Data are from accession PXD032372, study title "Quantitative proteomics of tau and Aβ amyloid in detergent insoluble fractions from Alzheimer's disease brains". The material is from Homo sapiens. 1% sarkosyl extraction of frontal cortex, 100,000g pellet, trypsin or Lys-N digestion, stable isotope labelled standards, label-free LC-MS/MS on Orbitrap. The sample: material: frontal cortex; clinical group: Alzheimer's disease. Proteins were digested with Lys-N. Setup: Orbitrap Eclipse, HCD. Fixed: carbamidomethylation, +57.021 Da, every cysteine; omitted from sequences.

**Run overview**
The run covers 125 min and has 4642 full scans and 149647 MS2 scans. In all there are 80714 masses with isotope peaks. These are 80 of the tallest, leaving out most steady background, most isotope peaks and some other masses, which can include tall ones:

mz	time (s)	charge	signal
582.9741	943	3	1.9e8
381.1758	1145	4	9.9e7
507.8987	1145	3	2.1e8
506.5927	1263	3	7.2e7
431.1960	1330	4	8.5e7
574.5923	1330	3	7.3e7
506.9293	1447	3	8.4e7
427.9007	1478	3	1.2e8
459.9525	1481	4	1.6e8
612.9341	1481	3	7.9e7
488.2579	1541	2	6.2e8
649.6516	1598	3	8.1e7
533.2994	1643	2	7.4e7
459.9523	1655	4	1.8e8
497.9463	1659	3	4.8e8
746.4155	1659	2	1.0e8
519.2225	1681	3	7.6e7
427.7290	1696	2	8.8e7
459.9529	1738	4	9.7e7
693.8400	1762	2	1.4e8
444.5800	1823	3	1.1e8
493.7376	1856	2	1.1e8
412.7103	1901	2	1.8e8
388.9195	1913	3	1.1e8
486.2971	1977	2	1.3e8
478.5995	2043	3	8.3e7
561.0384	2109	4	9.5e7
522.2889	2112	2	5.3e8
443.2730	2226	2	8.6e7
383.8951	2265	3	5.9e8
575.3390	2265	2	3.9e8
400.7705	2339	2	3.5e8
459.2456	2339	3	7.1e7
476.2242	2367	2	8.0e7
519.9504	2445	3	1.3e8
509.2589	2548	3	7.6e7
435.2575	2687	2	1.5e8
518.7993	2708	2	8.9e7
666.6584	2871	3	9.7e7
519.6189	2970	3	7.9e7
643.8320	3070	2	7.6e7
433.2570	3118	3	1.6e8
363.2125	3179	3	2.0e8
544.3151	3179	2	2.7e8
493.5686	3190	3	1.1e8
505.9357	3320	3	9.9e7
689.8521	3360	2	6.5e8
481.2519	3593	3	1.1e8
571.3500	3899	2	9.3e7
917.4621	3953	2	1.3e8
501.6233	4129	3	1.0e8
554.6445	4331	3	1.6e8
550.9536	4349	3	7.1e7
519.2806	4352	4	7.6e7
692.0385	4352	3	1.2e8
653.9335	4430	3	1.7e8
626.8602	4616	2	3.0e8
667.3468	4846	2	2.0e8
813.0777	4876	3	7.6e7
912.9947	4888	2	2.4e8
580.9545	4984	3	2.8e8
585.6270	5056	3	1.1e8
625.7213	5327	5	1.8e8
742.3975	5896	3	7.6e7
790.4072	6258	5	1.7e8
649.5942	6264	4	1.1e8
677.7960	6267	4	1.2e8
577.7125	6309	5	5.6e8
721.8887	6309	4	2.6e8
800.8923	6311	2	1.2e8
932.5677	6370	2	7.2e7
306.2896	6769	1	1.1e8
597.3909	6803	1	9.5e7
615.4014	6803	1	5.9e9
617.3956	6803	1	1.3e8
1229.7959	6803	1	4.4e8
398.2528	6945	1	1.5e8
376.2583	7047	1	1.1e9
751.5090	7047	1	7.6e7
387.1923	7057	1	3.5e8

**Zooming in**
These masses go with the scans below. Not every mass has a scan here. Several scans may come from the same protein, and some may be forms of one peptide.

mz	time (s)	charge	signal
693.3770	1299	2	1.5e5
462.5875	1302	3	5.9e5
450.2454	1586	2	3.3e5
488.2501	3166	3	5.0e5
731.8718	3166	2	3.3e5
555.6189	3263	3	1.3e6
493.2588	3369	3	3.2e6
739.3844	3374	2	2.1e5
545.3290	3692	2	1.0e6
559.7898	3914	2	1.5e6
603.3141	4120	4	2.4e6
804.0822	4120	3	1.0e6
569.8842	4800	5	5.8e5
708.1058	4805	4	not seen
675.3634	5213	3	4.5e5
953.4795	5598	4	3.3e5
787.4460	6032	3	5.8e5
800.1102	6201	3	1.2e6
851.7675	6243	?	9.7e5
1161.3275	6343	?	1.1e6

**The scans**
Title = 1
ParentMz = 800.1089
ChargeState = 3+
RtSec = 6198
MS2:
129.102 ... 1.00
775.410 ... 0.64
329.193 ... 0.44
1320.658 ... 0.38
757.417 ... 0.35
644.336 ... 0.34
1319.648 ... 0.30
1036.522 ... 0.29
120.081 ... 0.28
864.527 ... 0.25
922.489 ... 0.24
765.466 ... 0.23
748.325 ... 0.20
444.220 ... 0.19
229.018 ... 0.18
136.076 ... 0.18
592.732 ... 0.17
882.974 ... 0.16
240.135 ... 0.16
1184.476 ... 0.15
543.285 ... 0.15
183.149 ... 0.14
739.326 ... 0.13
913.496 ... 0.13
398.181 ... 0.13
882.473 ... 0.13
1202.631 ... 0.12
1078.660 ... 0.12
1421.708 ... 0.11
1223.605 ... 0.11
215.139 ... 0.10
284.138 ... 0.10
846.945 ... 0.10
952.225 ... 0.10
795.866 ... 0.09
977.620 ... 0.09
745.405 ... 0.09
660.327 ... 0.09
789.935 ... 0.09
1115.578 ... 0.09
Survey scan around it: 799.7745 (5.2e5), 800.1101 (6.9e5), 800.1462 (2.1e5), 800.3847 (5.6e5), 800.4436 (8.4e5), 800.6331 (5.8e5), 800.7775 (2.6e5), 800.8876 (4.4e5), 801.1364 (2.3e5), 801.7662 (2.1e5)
Proposed peptides:
1. KYNLGLDLRTAAYVNAIEKVF - tentative
Protein: Glutamate dehydrogenase 1, mitochondrial (GLUD1, P00367) (or a close relative), if the peptide is right
Peak annotations:
mz,ion
120.081,Imm-F
136.076,Imm-Y
789.935,b14^2
846.945,b15^2
882.473,b16^2
882.974,b16^2 M+1

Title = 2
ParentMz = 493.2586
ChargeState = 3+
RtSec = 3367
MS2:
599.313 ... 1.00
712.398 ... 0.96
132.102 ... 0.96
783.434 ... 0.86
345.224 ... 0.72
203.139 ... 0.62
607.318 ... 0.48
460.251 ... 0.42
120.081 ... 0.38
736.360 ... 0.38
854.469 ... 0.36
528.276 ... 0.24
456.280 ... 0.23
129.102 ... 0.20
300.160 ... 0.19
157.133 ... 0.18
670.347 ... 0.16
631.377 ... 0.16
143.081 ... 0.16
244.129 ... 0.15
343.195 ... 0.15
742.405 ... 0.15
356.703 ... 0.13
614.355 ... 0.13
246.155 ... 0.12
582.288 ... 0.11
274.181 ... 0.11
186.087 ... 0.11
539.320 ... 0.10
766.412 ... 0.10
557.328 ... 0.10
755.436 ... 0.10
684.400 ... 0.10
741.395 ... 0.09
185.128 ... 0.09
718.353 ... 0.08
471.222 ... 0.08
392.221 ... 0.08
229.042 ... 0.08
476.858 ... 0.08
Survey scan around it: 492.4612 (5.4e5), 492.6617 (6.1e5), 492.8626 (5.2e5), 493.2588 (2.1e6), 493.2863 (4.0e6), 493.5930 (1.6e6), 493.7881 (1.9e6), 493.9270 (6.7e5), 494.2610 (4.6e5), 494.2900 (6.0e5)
Proposed peptides:
1. KDVLTGQEFDVRA - firm
Protein: Glycerol-3-phosphate dehydrogenase, mitochondrial (GPD2, P43304)
Peak annotations:
mz,ion
120.081,Imm-F
244.129,b2
246.155,y2
343.195,b3
345.224,y3
456.280,b4
460.251,y4
539.320,b5-18
557.328,b5
607.318,y5
614.355,b6
718.353,y6-18
736.360,y6
742.405,b7

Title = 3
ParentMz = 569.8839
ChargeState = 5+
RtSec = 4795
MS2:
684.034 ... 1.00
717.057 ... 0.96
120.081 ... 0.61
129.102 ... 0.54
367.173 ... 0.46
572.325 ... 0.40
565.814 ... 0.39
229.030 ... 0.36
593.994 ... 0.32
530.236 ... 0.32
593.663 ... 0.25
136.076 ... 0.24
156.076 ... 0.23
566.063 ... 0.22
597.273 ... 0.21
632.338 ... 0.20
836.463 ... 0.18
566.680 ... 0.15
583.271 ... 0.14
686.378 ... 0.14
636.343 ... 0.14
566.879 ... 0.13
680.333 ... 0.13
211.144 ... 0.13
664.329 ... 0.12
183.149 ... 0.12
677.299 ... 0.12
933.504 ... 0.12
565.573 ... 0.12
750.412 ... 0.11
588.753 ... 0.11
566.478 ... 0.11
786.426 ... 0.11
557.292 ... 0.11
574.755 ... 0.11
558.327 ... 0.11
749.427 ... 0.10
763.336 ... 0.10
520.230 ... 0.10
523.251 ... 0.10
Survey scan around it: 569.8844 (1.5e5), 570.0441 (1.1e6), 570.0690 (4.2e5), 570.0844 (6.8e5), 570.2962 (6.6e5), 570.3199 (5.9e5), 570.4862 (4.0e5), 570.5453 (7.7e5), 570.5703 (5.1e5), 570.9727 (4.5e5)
Proposed peptides:
1. KYERDSNYHLLM[+15.9949]SVQESLERKFG - tentative
Protein: Glutamate dehydrogenase 1, mitochondrial (GLUD1, P00367), if the peptide is right
Peak annotations:
mz,ion
120.081,Imm-F
136.076,Imm-Y
520.230,b8-17^2
566.478,p-17^5
566.680,p-17^5 M+1
566.879,p-17^5 M+2
588.753,b9-17^2
597.273,b9^2
636.343,y5
749.427,y6
836.463,y7

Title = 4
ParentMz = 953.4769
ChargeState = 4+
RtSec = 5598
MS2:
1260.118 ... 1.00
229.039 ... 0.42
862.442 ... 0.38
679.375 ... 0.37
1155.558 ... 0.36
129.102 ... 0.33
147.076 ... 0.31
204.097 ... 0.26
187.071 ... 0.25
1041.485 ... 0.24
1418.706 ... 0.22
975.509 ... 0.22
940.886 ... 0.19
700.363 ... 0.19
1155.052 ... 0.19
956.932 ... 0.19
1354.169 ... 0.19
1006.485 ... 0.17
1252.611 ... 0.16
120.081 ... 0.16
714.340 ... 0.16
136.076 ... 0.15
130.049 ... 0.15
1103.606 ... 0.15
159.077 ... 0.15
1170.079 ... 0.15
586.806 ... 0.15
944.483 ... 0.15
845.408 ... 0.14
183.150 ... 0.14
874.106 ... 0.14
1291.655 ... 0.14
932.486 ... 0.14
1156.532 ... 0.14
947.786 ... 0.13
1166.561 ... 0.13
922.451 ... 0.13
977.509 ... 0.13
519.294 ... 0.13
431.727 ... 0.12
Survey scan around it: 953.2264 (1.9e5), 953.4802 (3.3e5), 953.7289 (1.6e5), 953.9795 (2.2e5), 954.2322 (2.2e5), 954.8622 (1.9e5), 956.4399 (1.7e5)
Proposed peptides:
1. KYQVSAQGIQSTPLNLAVNWRCEPSSTDLRIDY via the M+1 peak - good
Protein: SH3-containing GRB2-like protein 3-interacting protein 1 (SGIP1, Q9BQI5)
Peak annotations:
mz,ion
136.076,Imm-Y
159.077,internal-SA
431.727,b8^2
519.294,b4
586.806,b11-18^2
679.375,y5
845.408,b8-17
862.442,b8
874.106,y22^3
975.509,b9
1041.485,y17^2
1103.606,b10
1155.052,y19^2
1155.558,y19^2 M+1
1166.561,y10
1260.118,y21^2
1291.655,b12
1354.169,y23^2

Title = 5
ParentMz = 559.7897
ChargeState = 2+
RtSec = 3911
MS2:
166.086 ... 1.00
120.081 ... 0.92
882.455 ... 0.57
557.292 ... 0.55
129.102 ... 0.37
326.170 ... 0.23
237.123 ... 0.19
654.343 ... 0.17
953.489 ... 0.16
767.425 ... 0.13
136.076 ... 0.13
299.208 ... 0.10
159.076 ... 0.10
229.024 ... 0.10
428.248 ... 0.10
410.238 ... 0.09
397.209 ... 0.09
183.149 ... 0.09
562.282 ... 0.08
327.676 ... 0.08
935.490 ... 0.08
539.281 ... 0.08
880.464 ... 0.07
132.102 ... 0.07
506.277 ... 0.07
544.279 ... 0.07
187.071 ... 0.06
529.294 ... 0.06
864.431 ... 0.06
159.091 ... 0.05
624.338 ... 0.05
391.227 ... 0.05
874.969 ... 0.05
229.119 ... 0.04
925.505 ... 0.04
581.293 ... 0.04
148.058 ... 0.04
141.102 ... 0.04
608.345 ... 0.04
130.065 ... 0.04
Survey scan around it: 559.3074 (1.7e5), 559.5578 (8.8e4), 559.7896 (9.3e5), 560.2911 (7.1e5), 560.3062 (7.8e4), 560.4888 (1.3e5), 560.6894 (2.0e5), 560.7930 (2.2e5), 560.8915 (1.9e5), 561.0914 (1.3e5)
Proposed peptides:
1. KAVEEPLN[+0.9840]AF - firm
Protein: Leukocyte surface antigen CD47 (CD47, Q08722)
Peak annotations:
mz,ion
120.081,Imm-F
159.076,internal-N[+0.9840]A-28
166.086,y1
187.071,internal-N[+0.9840]A
229.119,internal-VE
237.123,y2
299.208,b3
326.170,internal-PLN[+0.9840]
327.676,b6^2
397.209,internal-PLN[+0.9840]A
410.238,b4-18
428.248,b4
529.294,a5
539.281,b5-18
557.292,b5
562.282,y5
654.343,b6
767.425,b7
882.455,b8
935.490,b9-18
953.489,b9

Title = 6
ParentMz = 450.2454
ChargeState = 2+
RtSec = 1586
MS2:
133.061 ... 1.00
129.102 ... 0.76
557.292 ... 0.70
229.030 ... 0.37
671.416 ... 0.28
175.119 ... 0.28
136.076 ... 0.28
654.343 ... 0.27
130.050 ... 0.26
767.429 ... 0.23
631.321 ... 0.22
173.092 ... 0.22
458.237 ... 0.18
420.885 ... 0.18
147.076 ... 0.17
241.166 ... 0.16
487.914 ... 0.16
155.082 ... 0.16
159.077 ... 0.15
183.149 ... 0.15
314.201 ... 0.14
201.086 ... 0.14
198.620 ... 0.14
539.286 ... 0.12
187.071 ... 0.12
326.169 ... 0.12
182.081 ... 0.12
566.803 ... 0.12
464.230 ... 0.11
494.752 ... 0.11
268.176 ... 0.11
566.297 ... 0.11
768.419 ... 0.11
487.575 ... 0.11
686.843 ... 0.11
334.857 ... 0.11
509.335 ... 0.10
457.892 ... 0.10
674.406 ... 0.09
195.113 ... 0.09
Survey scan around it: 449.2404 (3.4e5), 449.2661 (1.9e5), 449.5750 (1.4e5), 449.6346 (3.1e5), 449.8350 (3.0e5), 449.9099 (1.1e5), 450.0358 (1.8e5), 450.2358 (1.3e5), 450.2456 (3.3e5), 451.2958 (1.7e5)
Relative to scan 5, the neutral mass is about 219.09 Da lighter. Shared peaks include that scan's b5, b6 and b7.
Proposed peptides:
1. KAVEEPLN - good
Protein: Leukocyte surface antigen CD47 (CD47, Q08722)
Peak annotations:
mz,ion
133.061,y1
326.169,y3-17
539.286,b5-18
557.292,b5
654.343,b6
767.429,b7

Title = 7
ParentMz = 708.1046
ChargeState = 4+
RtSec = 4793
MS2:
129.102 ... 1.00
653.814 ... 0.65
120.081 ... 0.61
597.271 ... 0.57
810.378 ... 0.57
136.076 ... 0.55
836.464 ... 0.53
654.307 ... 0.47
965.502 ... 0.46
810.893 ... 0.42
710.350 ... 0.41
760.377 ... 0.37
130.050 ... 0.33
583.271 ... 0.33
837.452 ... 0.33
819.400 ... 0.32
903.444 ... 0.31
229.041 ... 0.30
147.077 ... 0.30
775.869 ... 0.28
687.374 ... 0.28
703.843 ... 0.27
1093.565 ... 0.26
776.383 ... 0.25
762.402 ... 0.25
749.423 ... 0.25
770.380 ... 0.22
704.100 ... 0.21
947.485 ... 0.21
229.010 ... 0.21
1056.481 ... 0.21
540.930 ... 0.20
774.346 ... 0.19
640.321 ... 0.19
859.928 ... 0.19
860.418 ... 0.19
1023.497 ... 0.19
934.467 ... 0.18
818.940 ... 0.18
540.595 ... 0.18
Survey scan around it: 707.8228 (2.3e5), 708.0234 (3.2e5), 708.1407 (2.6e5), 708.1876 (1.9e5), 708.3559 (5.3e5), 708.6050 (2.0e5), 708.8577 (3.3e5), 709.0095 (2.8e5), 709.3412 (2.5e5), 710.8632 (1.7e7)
Proposed peptides:
1. KYERDSNYHLLMSVQESLERKFG - good
Protein: Glutamate dehydrogenase 1, mitochondrial (GLUD1, P00367)
Peak annotations:
mz,ion
120.081,Imm-F
136.076,Imm-Y
597.271,b9^2
653.814,b10^2
703.843,p-17^4
710.350,b11^2
749.423,y6
762.402,y13^2
775.869,b12^2
810.378,b13-18^2
810.893,b13-17^2
818.940,y14^2
819.400,b13^2
836.464,y7
859.928,b14-18^2
860.418,b14-17^2
947.485,y8-18
965.502,y8
1056.481,b8
1093.565,y9

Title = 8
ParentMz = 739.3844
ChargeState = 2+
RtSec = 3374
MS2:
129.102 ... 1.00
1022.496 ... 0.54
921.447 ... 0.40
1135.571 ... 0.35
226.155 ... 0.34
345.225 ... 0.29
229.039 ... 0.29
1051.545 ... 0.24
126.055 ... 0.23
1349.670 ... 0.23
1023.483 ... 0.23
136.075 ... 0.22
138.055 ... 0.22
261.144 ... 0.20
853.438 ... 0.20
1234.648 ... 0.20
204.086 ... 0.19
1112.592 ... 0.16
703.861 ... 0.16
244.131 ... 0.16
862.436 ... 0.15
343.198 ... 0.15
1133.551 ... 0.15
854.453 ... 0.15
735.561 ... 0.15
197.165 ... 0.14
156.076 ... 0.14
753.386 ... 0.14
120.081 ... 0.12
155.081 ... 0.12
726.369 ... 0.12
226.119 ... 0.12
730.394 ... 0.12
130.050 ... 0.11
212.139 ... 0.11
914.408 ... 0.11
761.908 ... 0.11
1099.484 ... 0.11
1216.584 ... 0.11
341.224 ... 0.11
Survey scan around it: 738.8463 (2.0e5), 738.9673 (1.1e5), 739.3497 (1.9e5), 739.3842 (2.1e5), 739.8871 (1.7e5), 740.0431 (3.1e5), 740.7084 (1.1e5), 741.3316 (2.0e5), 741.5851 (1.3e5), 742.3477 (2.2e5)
The same neutral mass as scan 2, in a different charge state and at about the same time. Shared peaks include scan 2's b2, b3 and y3.
Proposed peptides:
1. KDVLTGQEFDVRA - firm
Protein: Glycerol-3-phosphate dehydrogenase, mitochondrial (GPD2, P43304)
Peak annotations:
mz,ion
120.081,Imm-F
226.119,b2-18
244.131,b2
343.198,b3
345.225,y3
730.394,p-18^2
853.438,b8-18
921.447,y8
1022.496,y9
1133.551,b10
1135.571,y10
1234.648,y11
1349.670,y12

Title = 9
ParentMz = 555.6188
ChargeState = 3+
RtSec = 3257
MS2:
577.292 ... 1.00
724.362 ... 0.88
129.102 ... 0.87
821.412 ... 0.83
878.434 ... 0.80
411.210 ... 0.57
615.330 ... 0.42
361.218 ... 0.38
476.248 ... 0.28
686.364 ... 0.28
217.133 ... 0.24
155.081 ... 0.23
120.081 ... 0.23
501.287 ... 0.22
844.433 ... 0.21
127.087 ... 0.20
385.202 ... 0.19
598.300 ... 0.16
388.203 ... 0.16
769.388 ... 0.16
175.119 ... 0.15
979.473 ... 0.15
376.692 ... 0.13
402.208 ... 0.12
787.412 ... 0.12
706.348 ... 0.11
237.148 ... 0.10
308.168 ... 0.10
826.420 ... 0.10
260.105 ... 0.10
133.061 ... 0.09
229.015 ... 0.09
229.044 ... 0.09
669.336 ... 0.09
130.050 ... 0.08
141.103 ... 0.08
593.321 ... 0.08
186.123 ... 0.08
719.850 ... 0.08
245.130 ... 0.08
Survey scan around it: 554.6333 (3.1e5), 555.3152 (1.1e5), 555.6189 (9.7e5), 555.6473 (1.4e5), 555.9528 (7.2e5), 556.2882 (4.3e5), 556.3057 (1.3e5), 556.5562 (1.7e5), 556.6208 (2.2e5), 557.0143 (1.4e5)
Proposed peptides:
1. KCVINATGPFTDSVR - firm
Protein: Glycerol-3-phosphate dehydrogenase, mitochondrial (GPD2, P43304)
Peak annotations:
mz,ion
120.081,Imm-F
127.087,internal-GP-28
155.081,internal-GP
175.119,y1
217.133,internal-PF-28
245.130,internal-PF
260.105,internal-CV
308.168,b5^2
361.218,y3
385.202,b7-18^2
388.203,b3
402.208,y7-18^2
411.210,y7^2
476.248,y4
501.287,b4
577.292,y5
598.300,b5-17
615.330,b5
669.336,b6-17
686.364,b6
706.348,y6-18
724.362,y6
787.412,b7
821.412,y7
826.420,b8-18
844.433,b8
878.434,y8
979.473,y9

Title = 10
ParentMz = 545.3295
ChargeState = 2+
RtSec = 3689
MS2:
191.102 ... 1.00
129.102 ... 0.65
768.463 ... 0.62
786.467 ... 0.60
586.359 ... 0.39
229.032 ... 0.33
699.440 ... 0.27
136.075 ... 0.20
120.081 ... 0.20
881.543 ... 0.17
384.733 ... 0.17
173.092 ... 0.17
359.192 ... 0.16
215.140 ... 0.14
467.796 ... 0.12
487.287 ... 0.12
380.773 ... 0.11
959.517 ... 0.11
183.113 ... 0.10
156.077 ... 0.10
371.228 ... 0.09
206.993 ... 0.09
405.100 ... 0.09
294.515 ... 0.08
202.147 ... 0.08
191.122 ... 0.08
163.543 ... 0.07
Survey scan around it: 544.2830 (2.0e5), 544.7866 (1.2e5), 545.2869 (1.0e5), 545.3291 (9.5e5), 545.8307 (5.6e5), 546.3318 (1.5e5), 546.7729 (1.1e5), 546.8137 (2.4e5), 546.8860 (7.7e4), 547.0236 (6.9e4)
Proposed peptides:
1. KVSTAVLSITA - firm
Protein: 26S proteasome non-ATPase regulatory subunit 1 (PSMD1, Q99460)
Peak annotations:
mz,ion
173.092,y2-18
191.102,y2
215.140,internal-IT
359.192,internal-VSTA
371.228,internal-AVLS
384.733,b8-18^2
487.287,b5
586.359,b6
699.440,b7
768.463,b8-18
786.467,b8
881.543,b9-18

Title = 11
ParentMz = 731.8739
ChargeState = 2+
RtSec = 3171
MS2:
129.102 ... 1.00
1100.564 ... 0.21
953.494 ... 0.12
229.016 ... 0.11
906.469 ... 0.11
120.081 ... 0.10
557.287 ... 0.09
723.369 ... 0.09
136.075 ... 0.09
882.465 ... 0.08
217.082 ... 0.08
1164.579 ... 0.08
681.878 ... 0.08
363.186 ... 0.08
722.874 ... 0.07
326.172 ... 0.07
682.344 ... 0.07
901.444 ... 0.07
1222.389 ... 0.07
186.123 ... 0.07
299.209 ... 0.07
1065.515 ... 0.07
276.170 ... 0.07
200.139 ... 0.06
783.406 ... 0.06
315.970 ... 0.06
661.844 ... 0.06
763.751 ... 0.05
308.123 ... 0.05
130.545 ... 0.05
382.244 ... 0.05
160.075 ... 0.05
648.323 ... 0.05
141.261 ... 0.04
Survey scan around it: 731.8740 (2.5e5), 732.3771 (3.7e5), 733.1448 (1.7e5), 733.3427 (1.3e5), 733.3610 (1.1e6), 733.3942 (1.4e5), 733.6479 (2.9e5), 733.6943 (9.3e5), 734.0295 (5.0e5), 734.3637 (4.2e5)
Against scan 5, this peptide measures about 344.17 Da heavier. Recurring here: scan 5's b3, b5, b8 and b9. Moved by the same mass: scan 5's y5 to 906.469 (y8 here).
Proposed peptides:
1. KAVEEPLN[+0.9840]AFKES - good
Protein: Leukocyte surface antigen CD47 (CD47, Q08722)
Peak annotations:
mz,ion
120.081,Imm-F
200.139,b2
217.082,y2-18
299.209,b3
326.172,internal-PLN[+0.9840]
363.186,y3
557.287,b5
722.874,p-18^2
723.369,p-17^2
882.465,b8
906.469,y8
953.494,b9
1100.564,b10

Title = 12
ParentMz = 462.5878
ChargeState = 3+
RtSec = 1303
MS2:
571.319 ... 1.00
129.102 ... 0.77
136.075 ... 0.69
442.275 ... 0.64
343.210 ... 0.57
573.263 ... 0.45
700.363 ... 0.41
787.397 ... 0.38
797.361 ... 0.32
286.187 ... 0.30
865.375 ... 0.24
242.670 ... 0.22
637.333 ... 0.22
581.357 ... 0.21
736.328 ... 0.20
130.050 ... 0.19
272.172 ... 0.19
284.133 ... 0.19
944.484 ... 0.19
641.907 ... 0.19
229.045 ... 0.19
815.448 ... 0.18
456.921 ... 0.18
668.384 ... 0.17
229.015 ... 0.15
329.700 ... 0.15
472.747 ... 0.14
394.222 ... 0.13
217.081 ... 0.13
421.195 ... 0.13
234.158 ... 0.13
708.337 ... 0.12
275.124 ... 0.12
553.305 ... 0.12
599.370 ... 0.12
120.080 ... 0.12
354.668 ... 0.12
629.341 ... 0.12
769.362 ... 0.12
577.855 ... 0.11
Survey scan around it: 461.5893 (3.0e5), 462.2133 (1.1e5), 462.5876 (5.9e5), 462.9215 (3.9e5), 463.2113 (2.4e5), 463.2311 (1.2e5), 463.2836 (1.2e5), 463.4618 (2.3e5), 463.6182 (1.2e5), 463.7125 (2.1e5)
Proposed peptides:
1. KRNLSSEEVARP - firm
Protein: SH3-containing GRB2-like protein 3-interacting protein 1 (SGIP1, Q9BQI5)
Peak annotations:
mz,ion
217.081,internal-SE
272.172,y2
343.210,y3
442.275,y4
456.921,p-17^3
472.747,b8^2
553.305,y5-18
571.319,y5
581.357,b5-18
599.370,b5
629.341,y11^2
668.384,b6-18
700.363,y6
787.397,y7
815.448,b7
944.484,b8

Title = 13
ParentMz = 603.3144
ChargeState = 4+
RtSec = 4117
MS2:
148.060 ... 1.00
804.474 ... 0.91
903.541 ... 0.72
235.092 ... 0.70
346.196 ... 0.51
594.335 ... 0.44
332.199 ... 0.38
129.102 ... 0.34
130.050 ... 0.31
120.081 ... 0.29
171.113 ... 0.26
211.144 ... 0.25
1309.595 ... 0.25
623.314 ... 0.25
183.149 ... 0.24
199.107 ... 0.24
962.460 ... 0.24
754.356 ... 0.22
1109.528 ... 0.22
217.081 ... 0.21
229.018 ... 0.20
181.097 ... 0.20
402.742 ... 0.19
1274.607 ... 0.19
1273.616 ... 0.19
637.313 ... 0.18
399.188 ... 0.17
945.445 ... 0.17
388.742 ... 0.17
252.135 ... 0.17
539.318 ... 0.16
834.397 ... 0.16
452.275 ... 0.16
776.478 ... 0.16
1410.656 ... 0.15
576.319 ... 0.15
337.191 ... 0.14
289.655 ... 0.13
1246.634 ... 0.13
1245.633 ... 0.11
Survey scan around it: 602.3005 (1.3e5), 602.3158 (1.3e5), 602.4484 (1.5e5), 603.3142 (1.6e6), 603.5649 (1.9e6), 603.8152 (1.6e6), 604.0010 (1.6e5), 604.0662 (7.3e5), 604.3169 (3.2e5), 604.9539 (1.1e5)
Proposed peptides:
1. KHGGTIPIVPTAEFQDRISGASE - firm
Protein: Glutamate dehydrogenase 1, mitochondrial (GLUD1, P00367)
Peak annotations:
mz,ion
120.081,Imm-F
130.050,y1-18
148.060,y1
171.113,internal-PT-28
181.097,internal-PT-18
183.149,internal-IP-28
199.107,internal-PT
211.144,internal-IP
217.081,y2-18
235.092,y2
337.191,b7-18^2
346.196,b7^2
399.188,internal-PTAE
402.742,b8^2
452.275,b9^2
576.319,b6-18
594.335,b6
754.356,y14^2
776.478,a8
804.474,b8
834.397,y8
903.541,b9
945.445,y9-17
962.460,y9
1109.528,y10
1309.595,y12
1410.656,y13

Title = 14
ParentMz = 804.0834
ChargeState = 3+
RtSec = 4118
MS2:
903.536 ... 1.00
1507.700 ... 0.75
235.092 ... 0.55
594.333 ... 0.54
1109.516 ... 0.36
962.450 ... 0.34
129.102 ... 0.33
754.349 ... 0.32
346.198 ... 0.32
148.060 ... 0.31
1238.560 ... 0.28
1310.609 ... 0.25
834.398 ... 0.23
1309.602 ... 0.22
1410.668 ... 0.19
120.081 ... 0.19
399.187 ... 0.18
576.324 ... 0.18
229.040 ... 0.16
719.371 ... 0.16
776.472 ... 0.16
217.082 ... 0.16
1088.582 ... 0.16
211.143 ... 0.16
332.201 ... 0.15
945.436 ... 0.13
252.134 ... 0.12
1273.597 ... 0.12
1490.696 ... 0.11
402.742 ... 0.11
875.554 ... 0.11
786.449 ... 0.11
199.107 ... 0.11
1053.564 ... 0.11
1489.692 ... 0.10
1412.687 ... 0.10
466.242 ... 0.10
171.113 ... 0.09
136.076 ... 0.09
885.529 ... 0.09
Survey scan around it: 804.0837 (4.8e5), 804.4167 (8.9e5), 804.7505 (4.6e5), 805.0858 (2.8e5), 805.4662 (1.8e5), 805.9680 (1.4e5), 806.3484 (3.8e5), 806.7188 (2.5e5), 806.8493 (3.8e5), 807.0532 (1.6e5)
Same neutral mass as scan 13, in a different charge state and at about the same time. The peaks in common include scan 13's y1, y2, y8, y9, y10, y12, y13 and y14^2.
Proposed peptides:
1. KHGGTIPIVPTAEFQDRISGASE - firm
Protein: Glutamate dehydrogenase 1, mitochondrial (GLUD1, P00367)
Peak annotations:
mz,ion
120.081,Imm-F
148.060,y1
171.113,internal-PT-28
199.107,internal-PT
211.143,internal-IP
217.082,y2-18
235.092,y2
346.198,b7^2
399.187,internal-PTAE
402.742,b8^2
576.324,b6-18
594.333,b6
719.371,y7
754.349,y14^2
786.449,b8-18
834.398,y8
885.529,b9-18
903.536,b9
945.436,y9-17
962.450,y9
1088.582,b21^2
1109.516,y10
1238.560,y11
1309.602,y12
1310.609,y12 M+1
1410.668,y13
1489.692,y14-18
1490.696,y14-17
1507.700,y14

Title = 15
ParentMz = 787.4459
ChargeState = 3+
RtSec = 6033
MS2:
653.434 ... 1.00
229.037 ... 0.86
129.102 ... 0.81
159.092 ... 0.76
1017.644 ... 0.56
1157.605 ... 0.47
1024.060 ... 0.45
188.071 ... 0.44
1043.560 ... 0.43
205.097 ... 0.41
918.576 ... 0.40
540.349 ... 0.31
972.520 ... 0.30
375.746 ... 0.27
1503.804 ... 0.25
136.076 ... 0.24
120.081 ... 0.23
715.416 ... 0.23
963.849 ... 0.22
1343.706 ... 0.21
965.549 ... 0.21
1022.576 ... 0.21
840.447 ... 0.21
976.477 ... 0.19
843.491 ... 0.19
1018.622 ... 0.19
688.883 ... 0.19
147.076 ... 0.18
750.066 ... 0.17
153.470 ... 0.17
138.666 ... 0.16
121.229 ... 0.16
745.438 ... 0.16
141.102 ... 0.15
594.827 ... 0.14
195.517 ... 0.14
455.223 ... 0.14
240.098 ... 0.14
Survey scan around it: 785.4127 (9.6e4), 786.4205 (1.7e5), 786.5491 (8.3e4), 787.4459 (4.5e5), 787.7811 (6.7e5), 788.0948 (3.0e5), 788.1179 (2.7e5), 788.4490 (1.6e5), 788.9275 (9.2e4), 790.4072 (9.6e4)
Proposed peptides:
1. KLQAVLPPAVWNAEQQRILW - firm
Protein: SH3-containing GRB2-like protein 3-interacting protein 1 (SGIP1, Q9BQI5)
Peak annotations:
mz,ion
159.092,Imm-W
205.097,y1
375.746,b7^2
540.349,b5
653.434,b6
715.416,y5
843.491,y6
918.576,b9
965.549,b17^2
972.520,y7
1017.644,b10
1043.560,y8
1157.605,y9

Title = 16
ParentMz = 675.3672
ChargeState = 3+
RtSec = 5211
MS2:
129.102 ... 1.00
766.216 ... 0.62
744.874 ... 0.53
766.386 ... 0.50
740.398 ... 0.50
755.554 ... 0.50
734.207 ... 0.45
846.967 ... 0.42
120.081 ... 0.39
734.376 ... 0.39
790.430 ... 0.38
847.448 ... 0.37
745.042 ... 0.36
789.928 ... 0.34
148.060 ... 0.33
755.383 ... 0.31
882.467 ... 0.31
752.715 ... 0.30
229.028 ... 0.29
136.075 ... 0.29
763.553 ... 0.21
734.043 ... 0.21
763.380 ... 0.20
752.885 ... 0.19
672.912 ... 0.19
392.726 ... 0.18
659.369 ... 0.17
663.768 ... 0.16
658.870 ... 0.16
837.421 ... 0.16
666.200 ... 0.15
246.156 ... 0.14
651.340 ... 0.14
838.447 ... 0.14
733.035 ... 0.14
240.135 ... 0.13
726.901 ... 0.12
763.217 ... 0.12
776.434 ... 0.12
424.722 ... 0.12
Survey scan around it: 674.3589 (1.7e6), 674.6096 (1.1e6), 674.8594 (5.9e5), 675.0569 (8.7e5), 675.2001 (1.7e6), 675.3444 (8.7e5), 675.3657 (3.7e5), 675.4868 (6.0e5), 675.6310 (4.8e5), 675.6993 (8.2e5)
Proposed peptides:
1. KYNLGLDLRTAAYVNAIE - good
Protein: Glutamate dehydrogenase 1, mitochondrial (GLUD1, P00367) (or a close relative)
Peak annotations:
mz,ion
136.075,Imm-Y
148.060,y1
658.870,b12^2
659.369,b12^2 M+1
740.398,b13^2
744.874,y14-17^2
789.928,b14^2
790.430,b14^2 M+1
838.447,b15-17^2
846.967,b15^2
882.467,b16^2

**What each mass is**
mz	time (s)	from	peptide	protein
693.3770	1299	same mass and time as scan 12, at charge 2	KRNLSSEEVARP	SGIP1
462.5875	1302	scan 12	KRNLSSEEVARP	SGIP1
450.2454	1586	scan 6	KAVEEPLN	CD47
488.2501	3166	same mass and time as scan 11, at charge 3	KAVEEPLN[+0.9840]AFKES	CD47
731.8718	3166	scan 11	KAVEEPLN[+0.9840]AFKES	CD47
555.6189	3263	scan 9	KCVINATGPFTDSVR	GPD2
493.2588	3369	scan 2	KDVLTGQEFDVRA	GPD2
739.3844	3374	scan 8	KDVLTGQEFDVRA	GPD2
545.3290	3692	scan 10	KVSTAVLSITA	PSMD1
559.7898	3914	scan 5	KAVEEPLN[+0.9840]AF	CD47
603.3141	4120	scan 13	KHGGTIPIVPTAEFQDRISGASE	GLUD1
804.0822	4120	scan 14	KHGGTIPIVPTAEFQDRISGASE	GLUD1
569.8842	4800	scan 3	KYERDSNYHLLM[+15.9949]SVQESLERKFG (uncertain)	GLUD1, if the peptide is right
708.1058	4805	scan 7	KYERDSNYHLLMSVQESLERKFG	GLUD1
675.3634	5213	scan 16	KYNLGLDLRTAAYVNAIE	GLUD1 (or a close relative)
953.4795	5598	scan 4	KYQVSAQGIQSTPLNLAVNWRCEPSSTDLRIDY via the M+1 peak	SGIP1
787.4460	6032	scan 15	KLQAVLPPAVWNAEQQRILW	SGIP1
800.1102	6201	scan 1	KYNLGLDLRTAAYVNAIEKVF (uncertain)	GLUD1 (or a close relative), if the peptide is right
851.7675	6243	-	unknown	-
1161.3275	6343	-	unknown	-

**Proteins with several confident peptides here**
- Scans 2, 8 and 9: 2 peptides of Glycerol-3-phosphate dehydrogenase, mitochondrial (GPD2, P43304). These scans cover residues 271-298 of its 727 residues.
- Scans 4, 12 and 15: 3 peptides of SH3-containing GRB2-like protein 3-interacting protein 1 (SGIP1, Q9BQI5). These scans cover residues 165-176, 675-707 and 735-754 of its 828 residues.
- Scans 5, 6 and 11: 3 peptides of Leukocyte surface antigen CD47 (CD47, Q08722). These scans cover residues 304-316 of its 323 residues.
- Scans 7, 13, 14 and 16: 3 peptides of Glutamate dehydrogenase 1, mitochondrial (GLUD1, P00367). These scans cover residues 457-502 and 527-544 of its 558 residues. 1 of the peptides could also come from a close relative. Scans 1 and 3 may belong here too.